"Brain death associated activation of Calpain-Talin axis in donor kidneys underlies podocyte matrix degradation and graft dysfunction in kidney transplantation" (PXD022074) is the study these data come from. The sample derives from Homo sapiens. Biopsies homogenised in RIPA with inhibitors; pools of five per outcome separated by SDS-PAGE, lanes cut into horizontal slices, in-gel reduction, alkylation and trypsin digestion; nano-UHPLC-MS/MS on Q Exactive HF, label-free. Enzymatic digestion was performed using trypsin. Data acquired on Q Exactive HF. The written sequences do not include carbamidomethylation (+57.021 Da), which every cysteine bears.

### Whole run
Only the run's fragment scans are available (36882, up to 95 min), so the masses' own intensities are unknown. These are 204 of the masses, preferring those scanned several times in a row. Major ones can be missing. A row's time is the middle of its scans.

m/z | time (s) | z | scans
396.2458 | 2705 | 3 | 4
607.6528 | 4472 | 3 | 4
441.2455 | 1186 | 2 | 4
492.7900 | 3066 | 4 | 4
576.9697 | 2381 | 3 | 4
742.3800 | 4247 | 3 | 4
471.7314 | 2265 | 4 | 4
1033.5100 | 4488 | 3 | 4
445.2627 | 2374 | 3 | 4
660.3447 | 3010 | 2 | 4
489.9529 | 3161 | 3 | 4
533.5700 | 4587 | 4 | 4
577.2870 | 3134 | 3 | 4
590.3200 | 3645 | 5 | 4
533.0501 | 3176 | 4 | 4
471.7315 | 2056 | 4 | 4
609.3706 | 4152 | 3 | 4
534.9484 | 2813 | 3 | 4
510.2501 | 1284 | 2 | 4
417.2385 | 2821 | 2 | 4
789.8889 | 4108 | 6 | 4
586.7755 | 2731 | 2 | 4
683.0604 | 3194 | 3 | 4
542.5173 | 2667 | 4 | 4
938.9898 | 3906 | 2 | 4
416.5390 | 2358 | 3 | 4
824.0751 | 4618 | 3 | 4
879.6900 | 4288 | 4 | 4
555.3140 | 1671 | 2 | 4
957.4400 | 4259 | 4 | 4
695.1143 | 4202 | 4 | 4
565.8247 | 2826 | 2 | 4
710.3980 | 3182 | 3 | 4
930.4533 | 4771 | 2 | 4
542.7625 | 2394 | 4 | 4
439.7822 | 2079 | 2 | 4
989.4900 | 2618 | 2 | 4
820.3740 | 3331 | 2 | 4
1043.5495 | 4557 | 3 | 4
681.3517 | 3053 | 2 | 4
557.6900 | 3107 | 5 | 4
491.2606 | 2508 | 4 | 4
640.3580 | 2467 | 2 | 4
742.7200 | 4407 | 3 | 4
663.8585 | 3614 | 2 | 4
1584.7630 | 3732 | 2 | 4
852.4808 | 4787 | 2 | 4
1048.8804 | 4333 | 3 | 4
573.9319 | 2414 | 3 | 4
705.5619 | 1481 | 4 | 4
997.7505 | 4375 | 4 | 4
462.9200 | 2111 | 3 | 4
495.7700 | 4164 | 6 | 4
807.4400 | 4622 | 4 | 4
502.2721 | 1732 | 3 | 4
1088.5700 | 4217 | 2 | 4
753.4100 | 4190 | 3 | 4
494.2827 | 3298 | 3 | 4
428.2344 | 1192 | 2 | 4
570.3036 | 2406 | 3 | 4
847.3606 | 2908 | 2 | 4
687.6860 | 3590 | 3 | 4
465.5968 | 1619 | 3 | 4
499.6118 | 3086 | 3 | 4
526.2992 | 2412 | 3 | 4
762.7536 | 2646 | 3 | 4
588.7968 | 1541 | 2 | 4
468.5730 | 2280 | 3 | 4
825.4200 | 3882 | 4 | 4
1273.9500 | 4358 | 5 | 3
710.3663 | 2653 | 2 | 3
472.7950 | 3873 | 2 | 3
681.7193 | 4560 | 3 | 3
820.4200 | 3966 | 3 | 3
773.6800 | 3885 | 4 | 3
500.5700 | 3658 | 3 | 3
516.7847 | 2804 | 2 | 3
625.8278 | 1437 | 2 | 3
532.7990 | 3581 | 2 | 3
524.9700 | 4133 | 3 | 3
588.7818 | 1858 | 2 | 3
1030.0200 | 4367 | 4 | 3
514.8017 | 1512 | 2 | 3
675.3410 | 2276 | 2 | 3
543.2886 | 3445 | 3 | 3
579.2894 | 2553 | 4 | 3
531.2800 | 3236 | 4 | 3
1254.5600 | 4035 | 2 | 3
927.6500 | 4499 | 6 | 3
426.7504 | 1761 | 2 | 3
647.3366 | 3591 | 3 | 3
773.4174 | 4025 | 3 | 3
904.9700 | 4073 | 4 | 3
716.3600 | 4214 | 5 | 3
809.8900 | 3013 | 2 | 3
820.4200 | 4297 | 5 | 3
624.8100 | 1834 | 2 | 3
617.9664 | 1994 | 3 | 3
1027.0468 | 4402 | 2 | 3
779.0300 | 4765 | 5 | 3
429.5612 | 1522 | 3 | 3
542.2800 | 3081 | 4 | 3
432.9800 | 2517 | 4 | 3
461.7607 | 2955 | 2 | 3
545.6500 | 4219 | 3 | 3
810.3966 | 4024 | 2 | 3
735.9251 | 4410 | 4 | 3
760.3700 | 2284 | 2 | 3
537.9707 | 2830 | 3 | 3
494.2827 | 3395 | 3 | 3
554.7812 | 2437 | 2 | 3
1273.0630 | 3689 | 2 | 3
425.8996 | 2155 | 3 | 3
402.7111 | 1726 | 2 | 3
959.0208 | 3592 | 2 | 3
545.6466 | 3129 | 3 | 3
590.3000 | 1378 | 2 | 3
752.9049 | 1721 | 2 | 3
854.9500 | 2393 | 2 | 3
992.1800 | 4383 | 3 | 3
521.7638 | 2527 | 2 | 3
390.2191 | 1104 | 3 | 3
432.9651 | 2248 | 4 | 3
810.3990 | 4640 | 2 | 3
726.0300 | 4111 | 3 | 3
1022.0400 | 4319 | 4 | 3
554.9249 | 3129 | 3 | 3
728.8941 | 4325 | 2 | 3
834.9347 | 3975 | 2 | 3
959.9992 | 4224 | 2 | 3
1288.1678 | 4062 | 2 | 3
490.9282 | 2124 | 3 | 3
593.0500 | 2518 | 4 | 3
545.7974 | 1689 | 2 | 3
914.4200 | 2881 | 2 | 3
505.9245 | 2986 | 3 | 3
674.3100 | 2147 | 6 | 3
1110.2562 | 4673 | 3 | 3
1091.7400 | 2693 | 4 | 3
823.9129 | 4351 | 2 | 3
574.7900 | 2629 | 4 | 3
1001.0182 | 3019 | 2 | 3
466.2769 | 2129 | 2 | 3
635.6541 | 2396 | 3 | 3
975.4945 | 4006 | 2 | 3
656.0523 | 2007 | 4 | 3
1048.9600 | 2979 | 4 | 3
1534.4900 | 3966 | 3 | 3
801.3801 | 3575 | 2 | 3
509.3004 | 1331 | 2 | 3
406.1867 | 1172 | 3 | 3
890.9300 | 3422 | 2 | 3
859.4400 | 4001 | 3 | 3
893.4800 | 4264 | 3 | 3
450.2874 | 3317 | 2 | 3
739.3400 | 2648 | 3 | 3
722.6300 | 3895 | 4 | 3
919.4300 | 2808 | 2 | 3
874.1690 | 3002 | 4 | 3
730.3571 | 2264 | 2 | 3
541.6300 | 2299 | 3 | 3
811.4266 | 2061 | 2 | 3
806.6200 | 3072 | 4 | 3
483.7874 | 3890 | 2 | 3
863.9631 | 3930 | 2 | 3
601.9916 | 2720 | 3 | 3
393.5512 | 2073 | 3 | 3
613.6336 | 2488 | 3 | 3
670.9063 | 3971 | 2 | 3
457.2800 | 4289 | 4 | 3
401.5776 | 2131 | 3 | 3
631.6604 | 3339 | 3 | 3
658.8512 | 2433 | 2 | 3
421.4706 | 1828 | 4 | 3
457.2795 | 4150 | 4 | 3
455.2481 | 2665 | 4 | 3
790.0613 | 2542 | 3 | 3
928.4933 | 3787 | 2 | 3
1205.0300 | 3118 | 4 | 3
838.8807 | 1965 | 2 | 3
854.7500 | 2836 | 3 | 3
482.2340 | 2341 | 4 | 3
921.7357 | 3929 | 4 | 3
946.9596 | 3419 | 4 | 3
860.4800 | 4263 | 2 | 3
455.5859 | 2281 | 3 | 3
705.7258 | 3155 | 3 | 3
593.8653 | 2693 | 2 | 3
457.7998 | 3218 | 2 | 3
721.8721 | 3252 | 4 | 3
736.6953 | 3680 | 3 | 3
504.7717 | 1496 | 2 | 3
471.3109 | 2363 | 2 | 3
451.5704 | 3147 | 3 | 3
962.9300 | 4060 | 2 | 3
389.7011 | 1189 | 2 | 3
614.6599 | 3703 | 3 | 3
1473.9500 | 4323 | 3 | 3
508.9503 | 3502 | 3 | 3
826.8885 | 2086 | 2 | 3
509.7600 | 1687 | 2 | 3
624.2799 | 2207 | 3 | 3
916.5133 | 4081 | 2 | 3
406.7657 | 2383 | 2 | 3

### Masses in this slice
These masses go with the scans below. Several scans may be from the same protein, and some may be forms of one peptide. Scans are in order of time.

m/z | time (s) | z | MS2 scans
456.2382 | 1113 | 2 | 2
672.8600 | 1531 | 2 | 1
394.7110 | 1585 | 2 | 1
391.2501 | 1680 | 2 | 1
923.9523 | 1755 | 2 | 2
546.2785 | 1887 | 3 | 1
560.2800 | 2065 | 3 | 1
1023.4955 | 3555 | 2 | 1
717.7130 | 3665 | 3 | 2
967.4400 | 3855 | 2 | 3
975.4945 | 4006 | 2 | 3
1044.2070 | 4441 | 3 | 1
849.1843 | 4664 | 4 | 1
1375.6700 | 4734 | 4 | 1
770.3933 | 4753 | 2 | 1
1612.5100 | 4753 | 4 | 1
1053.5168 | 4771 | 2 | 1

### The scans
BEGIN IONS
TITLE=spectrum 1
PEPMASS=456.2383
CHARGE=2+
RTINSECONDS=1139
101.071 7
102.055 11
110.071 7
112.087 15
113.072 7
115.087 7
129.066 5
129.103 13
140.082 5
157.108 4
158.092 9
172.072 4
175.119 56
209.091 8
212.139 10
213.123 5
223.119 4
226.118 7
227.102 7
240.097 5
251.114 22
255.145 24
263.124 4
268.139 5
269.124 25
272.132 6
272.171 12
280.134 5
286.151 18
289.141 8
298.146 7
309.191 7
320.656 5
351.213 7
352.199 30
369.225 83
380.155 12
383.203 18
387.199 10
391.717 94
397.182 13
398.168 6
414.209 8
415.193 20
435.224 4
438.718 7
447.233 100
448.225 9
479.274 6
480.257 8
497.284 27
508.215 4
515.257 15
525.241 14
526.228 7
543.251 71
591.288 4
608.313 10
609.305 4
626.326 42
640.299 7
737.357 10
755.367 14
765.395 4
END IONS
Ions assigned: y1 +R at 175.119; y2 +P at 272.171; y3 +P at 369.225; y4 +Q at 497.284; y5 +E at 626.326; y6^2+ +R at 391.717; b2 +ER at 286.151; b3 +E at 415.193; b4 +Q at 543.251; b4^2+ at 272.132; b5 +P at 640.299; b5^2+ at 320.656; b6 +P at 737.357; y1-18 at 157.108; y1-17 at 158.092; y2-17 at 255.145; y3-18 at 351.213; y3-17 at 352.199; y4-18 at 479.274; y4-17 at 480.257; y5-18 at 608.313; y5-17 at 609.305; y6-17 at 765.395; y6-17^2+ at 383.203; b2-18 at 268.139; b2-17 at 269.124; b3-18 at 397.182; b3-17 at 398.168; b4-18 at 525.241; b4-17 at 526.228; b4-18^2+ at 263.124; a1 at 102.055; a3 at 387.199; a4 at 515.257; parent-18^2+ at 447.233; internal QP at 226.118; internal REQ at 414.209; immonium Q at 101.071; immonium R-17 at 112.087
Putative peptide: EREQPPR
Probability: 99%

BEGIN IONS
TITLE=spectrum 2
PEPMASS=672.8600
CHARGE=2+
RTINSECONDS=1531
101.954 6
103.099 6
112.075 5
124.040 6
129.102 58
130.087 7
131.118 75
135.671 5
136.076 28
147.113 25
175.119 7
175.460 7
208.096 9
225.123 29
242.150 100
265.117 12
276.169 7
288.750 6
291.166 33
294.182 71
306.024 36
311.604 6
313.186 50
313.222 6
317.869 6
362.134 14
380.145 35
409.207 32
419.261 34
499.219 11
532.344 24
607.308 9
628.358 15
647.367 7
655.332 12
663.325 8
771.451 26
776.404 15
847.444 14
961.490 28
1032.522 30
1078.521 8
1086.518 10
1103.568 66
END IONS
Ions assigned: y1 +K at 147.113; y3 +SG at 291.166; y4 +K at 419.261; y5 +I at 532.344; y6 +D at 647.367; y7 +E at 776.404; y8 +A at 847.444; y9 +N at 961.490; y10 +A at 1032.522; y11 +A at 1103.568; b2 +LQ at 242.150; b3 +A at 313.186; y1-18 at 129.102; y1-17 at 130.087; y12-18^2+ at 607.308; b2-17 at 225.123
Putative peptide: LQAANAEDIKSGK
Probability: 99%

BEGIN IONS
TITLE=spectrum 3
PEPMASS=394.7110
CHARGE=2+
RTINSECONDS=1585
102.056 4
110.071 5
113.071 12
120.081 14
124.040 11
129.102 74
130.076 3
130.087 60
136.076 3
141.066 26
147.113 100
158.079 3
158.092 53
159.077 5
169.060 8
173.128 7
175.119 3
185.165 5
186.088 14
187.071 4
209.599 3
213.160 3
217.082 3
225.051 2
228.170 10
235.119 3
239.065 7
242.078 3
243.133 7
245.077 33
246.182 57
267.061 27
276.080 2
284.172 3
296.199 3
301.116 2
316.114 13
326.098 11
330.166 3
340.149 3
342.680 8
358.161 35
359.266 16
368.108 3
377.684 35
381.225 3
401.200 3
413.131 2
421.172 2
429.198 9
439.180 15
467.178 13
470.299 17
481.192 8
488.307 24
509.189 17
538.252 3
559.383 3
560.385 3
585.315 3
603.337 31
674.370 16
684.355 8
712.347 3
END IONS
Ions assigned: y1 +K at 147.113; y2 +V at 246.182; y3 +L at 359.266; y4 +E at 488.307; y5 +D at 603.337; y6 +A at 674.370; b2 +NA at 186.088; b3 +D at 301.116; y1-18 at 129.102; y1-17 at 130.087; y2-18 at 228.170; y4-18 at 470.299; b2-17 at 169.060; b4-17 at 413.131; a2 at 158.092; internal AD-28 at 159.077; internal LV-28 at 185.165; internal AD at 187.071; internal LV at 213.160; internal DE-28 at 217.082; internal EL at 243.133; internal DE at 245.077; internal ADE at 316.114; internal DEL-18 at 340.149; internal DEL at 358.161; internal ADEL at 429.198; immonium E at 102.056
Putative peptide: NADELVK
Probability: 99%

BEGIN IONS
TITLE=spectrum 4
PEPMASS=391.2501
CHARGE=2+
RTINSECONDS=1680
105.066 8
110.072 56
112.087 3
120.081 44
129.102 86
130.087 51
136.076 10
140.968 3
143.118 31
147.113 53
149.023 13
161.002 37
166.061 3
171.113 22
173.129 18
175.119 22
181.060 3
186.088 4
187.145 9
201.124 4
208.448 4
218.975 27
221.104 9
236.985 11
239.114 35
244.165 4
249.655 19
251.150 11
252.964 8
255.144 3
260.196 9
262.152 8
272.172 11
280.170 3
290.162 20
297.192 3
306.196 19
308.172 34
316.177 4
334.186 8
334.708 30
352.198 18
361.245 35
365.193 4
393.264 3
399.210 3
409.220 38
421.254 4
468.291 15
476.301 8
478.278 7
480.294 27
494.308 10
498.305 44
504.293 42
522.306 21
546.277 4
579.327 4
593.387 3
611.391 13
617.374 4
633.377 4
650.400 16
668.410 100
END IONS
Ions assigned: y1 +K at 147.113; y2 +I at 260.196; y3 +T at 361.245; y4 +H at 498.305; y4^2+ at 249.655; y5 +I at 611.391; y5^2+ at 306.196; y6 +G at 668.410; y6^2+ at 334.708; b2 +LG at 171.113; b4 +IH at 421.254; b5 +T at 522.306; y1-18 at 129.102; y1-17 at 130.087; y4-18 at 480.294; y5-18^2+ at 297.192; y6-18 at 650.400; b5-18 at 504.293; b6-18 at 617.374; a2 at 143.118; a4 at 393.264; a5 at 494.308; internal HT-18 at 221.104; internal HT at 239.114; internal IH at 251.150; internal GIH at 308.172; internal IHT-18 at 334.186; internal IHT at 352.198; internal GIHT at 409.220; immonium H at 110.072
Putative peptide: LGIHTIK
Probability: 99%

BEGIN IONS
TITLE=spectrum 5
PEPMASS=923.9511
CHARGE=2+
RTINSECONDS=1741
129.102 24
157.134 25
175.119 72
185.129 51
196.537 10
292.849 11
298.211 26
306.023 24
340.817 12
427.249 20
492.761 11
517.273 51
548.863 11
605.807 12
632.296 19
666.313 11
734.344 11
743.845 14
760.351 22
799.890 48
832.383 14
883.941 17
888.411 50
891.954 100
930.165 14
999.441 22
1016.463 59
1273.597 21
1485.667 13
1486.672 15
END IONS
Ions assigned: y1 +R at 175.119; y4 +QVD at 517.273; y5 +D at 632.296; y6 +Q at 760.351; y7 +Q at 888.411; y8 +Q at 1016.463; y10 +EK at 1273.597; b2 +AL at 185.129; b3 +I at 298.211; b4 +E at 427.249; y8-17 at 999.441; a2 at 157.134
Putative peptide: ALIEM[Oxidation]EKQQQDQVDR
Probability: 99%

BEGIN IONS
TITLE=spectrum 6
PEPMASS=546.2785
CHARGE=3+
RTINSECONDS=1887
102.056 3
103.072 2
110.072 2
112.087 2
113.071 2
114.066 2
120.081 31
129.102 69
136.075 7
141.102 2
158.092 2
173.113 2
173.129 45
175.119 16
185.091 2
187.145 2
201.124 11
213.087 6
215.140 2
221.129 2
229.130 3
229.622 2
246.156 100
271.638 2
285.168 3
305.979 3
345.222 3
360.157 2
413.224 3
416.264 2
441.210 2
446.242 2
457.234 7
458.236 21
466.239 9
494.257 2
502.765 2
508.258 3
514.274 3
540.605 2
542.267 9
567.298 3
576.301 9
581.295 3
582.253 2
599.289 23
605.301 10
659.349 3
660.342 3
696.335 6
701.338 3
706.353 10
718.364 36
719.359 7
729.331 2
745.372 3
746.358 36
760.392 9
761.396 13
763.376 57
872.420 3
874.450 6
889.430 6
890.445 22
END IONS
Ions assigned: y1 +R at 175.119; y2 +A at 246.156; y4 +PD at 458.236; y4^2+ at 229.622; y5 +F at 605.301; y6 +T at 706.353; y7 +G at 763.376; y8^2+ +K at 446.242; b2 +RQ at 285.168; b3 +Q at 413.224; b4 +E at 542.267; b4^2+ at 271.638; b5 +G at 599.289; b6 +F at 746.358; b7 +K at 874.450; b8^2+ +G at 466.239; b12^2+ at 696.335; y1-17 at 158.092; y2-17 at 229.130; y4-17 at 441.210; y7-18 at 745.372; b5-17 at 582.253; b6-17 at 729.331; b8-18^2+ at 457.234; b9-17^2+ at 508.258; b10-18^2+ at 581.295; a4 at 514.274; a6 at 718.364; parent-17^3+ at 540.605; internal PD-28 at 185.091; internal PD at 213.087; internal FPD at 360.157; immonium E at 102.056; immonium R-17 at 112.087; immonium F at 120.081
Putative peptide: RQQEGFKGTFPDAR
Probability: 99%

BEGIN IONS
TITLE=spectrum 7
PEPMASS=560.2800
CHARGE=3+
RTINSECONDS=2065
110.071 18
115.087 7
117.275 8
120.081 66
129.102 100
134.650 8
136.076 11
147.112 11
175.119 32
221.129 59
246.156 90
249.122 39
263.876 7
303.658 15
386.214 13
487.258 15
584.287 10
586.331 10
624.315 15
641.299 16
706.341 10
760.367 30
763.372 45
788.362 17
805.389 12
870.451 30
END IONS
Relative to scan 6, the neutral mass is about 42.00 Da heavier. Recurring here: scan 6's y1, y2, y6 and y7. Moved by the same mass: scan 6's b5 to 641.299, b6 to 788.362.
Ions assigned: y1 +R at 175.119; y2 +A at 246.156; y6 at 706.341; y7 +G at 763.372; b4 at 584.287; b5 +G at 641.299; b6 +F at 788.362; internal TF-28 at 221.129; internal TF at 249.122; immonium F at 120.081
Putative peptide: [Acetyl]-RQQEGFKGTFPDAR
Probability: 80%

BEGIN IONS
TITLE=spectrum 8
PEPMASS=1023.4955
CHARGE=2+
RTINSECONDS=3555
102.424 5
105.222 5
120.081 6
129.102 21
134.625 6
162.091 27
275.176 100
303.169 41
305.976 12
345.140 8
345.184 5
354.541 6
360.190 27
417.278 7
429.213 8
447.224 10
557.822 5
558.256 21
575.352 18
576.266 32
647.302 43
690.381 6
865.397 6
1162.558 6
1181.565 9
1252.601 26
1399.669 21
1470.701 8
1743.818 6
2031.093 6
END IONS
Ions assigned: y4 at 417.278; y6 +SA at 575.352; y7 +D at 690.381; y11 at 1181.565; y12 +A at 1252.601; y13 +F at 1399.669; y14 +A at 1470.701; y17 +GSE at 1743.818; b2 +[Delta:H(2)C(2)]-LY at 303.169; b3 +G at 360.190; b4 +S at 447.224; b5 +E at 576.266; b6 +A at 647.302; b8 +FA at 865.397; y1-18 at 129.102; b4-18 at 429.213; b5-18 at 558.256; a2 at 275.176; internal GSEA at 345.140; immonium F at 120.081
Putative peptide: [Delta:H(2)C(2)]-LYGSEAFATDFQDSAAAKK
Probability: 90%

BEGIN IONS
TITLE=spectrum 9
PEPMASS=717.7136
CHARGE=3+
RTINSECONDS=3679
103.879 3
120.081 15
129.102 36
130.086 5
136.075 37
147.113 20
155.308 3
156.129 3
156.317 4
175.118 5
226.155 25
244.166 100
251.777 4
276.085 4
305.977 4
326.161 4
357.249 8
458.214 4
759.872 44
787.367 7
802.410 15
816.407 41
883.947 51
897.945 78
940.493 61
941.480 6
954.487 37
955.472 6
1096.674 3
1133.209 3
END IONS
Ions assigned: y1 +K at 147.113; y2 +P at 244.166; y3 +L at 357.249; b3 +WRD at 458.214; b6 +SLE at 787.367; b12^2+ at 759.872; b13^2+ +L at 816.407; b14^2+ +Y at 897.945; b15^2+ +L at 954.487; y1-18 at 129.102; y1-17 at 130.086; y2-18 at 226.155; b2-17 at 326.161; immonium F at 120.081; immonium Y at 136.075
Putative peptide: WRDSLEFREIGELYLPK
Probability: 90%

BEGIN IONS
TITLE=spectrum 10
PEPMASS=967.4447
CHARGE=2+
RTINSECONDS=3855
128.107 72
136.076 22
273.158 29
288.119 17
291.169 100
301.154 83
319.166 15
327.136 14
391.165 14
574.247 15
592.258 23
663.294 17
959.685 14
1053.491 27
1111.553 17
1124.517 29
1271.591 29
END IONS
Ions assigned: y10 at 1053.491; y11 +A at 1124.517; y12 +F at 1271.591; b2 +[Acetyl]-LY at 319.166; b5 +GSE at 592.258; b6 +A at 663.294; b2-18 at 301.154; b5-18 at 574.247; a1 at 128.107; a2 at 291.169; internal SEA at 288.119; immonium Y at 136.076
Putative peptide: [Acetyl]-LYGSEAFATDFQDSAAAK
Probability: 40%

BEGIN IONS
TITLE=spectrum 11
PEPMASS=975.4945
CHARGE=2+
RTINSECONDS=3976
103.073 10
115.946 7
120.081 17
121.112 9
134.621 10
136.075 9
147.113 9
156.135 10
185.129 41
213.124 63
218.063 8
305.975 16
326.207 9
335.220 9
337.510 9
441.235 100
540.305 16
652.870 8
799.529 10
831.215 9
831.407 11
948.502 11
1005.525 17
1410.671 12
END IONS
Ions assigned: y1 +K at 147.113; y10 at 948.502; y11 +G at 1005.525; y14 +FEE at 1410.671; b2 +[Acetyl]-AV at 213.124; b3 +L at 326.207; b4 +D at 441.235; b5 +V at 540.305; a2 at 185.129; immonium F at 120.081
Putative peptide: [Acetyl]-AVLDVFEEGTEASAATAVK
Probability: 40%

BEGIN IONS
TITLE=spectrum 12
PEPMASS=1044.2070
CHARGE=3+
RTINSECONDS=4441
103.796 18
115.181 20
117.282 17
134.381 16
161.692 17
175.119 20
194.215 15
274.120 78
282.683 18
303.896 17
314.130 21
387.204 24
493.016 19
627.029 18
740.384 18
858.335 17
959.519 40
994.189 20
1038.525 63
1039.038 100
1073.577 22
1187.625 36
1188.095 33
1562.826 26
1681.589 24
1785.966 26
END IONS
Ions assigned: y1 +R at 175.119; y9 at 959.519; y11 +DL at 1187.625; y14 +FLD at 1562.826; y19^2+ at 1038.525; b2 +LC at 274.120; b3 +L at 387.204; internal PSE at 314.130
Putative peptide: LCLEQLGLQPSESIFLDDLGTNLKEAAR
Probability: 90%

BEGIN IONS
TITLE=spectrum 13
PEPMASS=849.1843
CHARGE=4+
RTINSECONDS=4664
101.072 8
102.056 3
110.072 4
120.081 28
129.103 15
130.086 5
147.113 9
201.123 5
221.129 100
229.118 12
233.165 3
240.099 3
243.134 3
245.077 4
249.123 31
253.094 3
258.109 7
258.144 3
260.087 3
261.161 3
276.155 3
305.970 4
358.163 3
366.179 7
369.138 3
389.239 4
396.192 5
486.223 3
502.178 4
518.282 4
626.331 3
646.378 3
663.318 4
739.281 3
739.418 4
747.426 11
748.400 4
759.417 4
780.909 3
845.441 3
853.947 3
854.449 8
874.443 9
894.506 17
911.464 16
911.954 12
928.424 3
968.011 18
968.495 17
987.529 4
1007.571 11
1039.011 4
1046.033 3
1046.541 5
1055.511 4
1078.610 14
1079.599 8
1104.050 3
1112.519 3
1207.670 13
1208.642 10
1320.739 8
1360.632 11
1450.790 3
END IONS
Ions assigned: y1 +K at 147.113; y2 +E at 276.155; y3 +L at 389.239; y4 +E at 518.282; y5 +K at 646.378; y6 +T at 747.426; y8 +LF at 1007.571; y9 +A at 1078.610; y10 +E at 1207.670; y11 +L at 1320.739; y14^2+ +EQE at 853.947; y15^2+ +D at 911.464; y16^2+ +L at 968.011; y18^2+ +GV at 1046.033; b2 +TF at 249.123; b3 +F at 396.192; b6 +ILH at 759.417; b7 +D at 874.443; b8 +I at 987.529; y1-18 at 129.103; y1-17 at 130.086; y2-18 at 258.144; y13-17^2+ at 780.909; y14-17^2+ at 845.441; a2 at 221.129; internal DI-28 at 201.123; internal DI at 229.118; internal FI-28 at 233.165; internal EQ-18 at 240.099; internal EL at 243.134; internal DE at 245.077; internal HD at 253.094; internal EQ at 258.109; internal SDG at 260.087; internal FI at 261.161; internal LDE at 358.163; internal LHD at 366.179; internal LDEQ at 486.223; internal DEQE at 502.178; immonium Q at 101.072; immonium E at 102.056; immonium H at 110.072; immonium F at 120.081; y18^2+ isotope at 1046.541
Putative peptide: TFFILHDINSDGVLDEQELEALFTKELEK
Probability: 99%

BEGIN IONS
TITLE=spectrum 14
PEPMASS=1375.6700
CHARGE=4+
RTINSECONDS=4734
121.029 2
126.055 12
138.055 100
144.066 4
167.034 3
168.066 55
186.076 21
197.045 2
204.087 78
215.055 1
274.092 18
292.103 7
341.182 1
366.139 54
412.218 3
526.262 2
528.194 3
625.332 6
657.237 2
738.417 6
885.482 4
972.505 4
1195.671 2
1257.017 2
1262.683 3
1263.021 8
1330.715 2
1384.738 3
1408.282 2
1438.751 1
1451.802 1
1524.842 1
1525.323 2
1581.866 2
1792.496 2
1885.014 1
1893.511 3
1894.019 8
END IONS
Ions assigned: -
Putative peptide: none found

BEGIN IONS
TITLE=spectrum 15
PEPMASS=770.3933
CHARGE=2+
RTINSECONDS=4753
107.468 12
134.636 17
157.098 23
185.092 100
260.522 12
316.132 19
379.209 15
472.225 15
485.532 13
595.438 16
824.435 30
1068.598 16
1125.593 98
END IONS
Ions assigned: y3 +GFR at 379.209; y7 at 824.435; y10 +GML at 1125.593; b2 +[Acetyl]-AA at 185.092; b3 +M at 316.132; b5 +VG at 472.225; a2 at 157.098
Putative peptide: [Acetyl]-AAMVGMLANFLGFR
Probability: 40%

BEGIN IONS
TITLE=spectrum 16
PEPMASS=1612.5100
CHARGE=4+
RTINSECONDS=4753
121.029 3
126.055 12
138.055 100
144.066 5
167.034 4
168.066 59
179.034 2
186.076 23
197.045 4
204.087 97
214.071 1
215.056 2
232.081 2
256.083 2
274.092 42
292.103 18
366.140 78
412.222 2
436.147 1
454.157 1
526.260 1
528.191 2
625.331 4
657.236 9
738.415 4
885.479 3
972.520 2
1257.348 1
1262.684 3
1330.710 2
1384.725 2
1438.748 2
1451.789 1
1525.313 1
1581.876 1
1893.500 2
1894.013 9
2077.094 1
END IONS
Ions assigned: -
Putative peptide: no confident match

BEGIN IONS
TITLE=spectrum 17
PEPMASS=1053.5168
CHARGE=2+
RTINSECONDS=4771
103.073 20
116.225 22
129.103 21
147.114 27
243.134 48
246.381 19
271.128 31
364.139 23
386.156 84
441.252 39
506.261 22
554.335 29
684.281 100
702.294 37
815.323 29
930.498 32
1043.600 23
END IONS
Ions assigned: y1 +K at 147.114; y3 +FF at 441.252; y4 +I at 554.335; y7 +VNY at 930.498; y8 +L at 1043.600; b2 +[Acetyl]-DL at 271.128; b3 +D at 386.156; b6 +SQT at 702.294; y1-18 at 129.103; b6-18 at 684.281; b7-18 at 815.323; a2 at 243.134; internal TMM at 364.139
Putative peptide: [Acetyl]-DLDSQTMMVLVNYIFFK
Probability: 90%

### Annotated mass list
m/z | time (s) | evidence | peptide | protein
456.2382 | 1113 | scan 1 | EREQPPR | NONO (or a close relative)
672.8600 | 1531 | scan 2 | LQAANAEDIKSGK | NUCB1
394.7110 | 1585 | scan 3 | NADELVK | TCP1
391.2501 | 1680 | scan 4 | LGIHTIK | ACAD10
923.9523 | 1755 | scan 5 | ALIEM[Oxidation]EKQQQDQVDR | NONO
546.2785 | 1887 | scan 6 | RQQEGFKGTFPDAR | NONO
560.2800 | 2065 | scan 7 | [Acetyl]-RQQEGFKGTFPDAR (uncertain) | NONO, if the peptide is right
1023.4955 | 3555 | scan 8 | [Delta:H(2)C(2)]-LYGSEAFATDFQDSAAAKK | SERPINA3
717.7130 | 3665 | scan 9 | WRDSLEFREIGELYLPK | SERPINA3
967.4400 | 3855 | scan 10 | [Acetyl]-LYGSEAFATDFQDSAAAK (only a guess) | SERPINA3, if the peptide is right
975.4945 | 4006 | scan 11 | [Acetyl]-AVLDVFEEGTEASAATAVK (only a guess) | SERPINA3, if the peptide is right
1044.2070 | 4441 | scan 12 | LCLEQLGLQPSESIFLDDLGTNLKEAAR | ACAD10
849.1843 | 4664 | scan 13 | TFFILHDINSDGVLDEQELEALFTKELEK | NUCB1
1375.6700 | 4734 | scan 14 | no label | -
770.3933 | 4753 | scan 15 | [Acetyl]-AAMVGMLANFLGFR (only a guess) | AGT, if the peptide is right
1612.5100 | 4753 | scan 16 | no label | -
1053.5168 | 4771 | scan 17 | [Acetyl]-DLDSQTMMVLVNYIFFK | SERPINA3

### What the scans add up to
- Scans 1, 5 and 6: 3 peptides of Non-POU domain-containing octamer-binding protein (NONO, Q15233). These scans cover residues 250-256, 273-287 and 365-378 of its 471 residues. 1 of the peptides could also come from a close relative. Scan 7 may belong here too.
- Scans 2 and 13: 2 peptides of Nucleobindin-1 (NUCB1, Q02818). These scans cover residues 72-84 and 247-275 of its 461 residues.
- Scans 4 and 12: 2 peptides of Acyl-CoA dehydrogenase family member 10 (ACAD10, Q6JQN1). These scans cover residues 196-230 of its 1059 residues.
- Scans 8, 9 and 17: 3 peptides of Alpha-1-antichymotrypsin (SERPINA3, P01011). These scans cover residues 160-178, 198-214 and 299-315 of its 423 residues. Scans 10 and 11 may belong here too.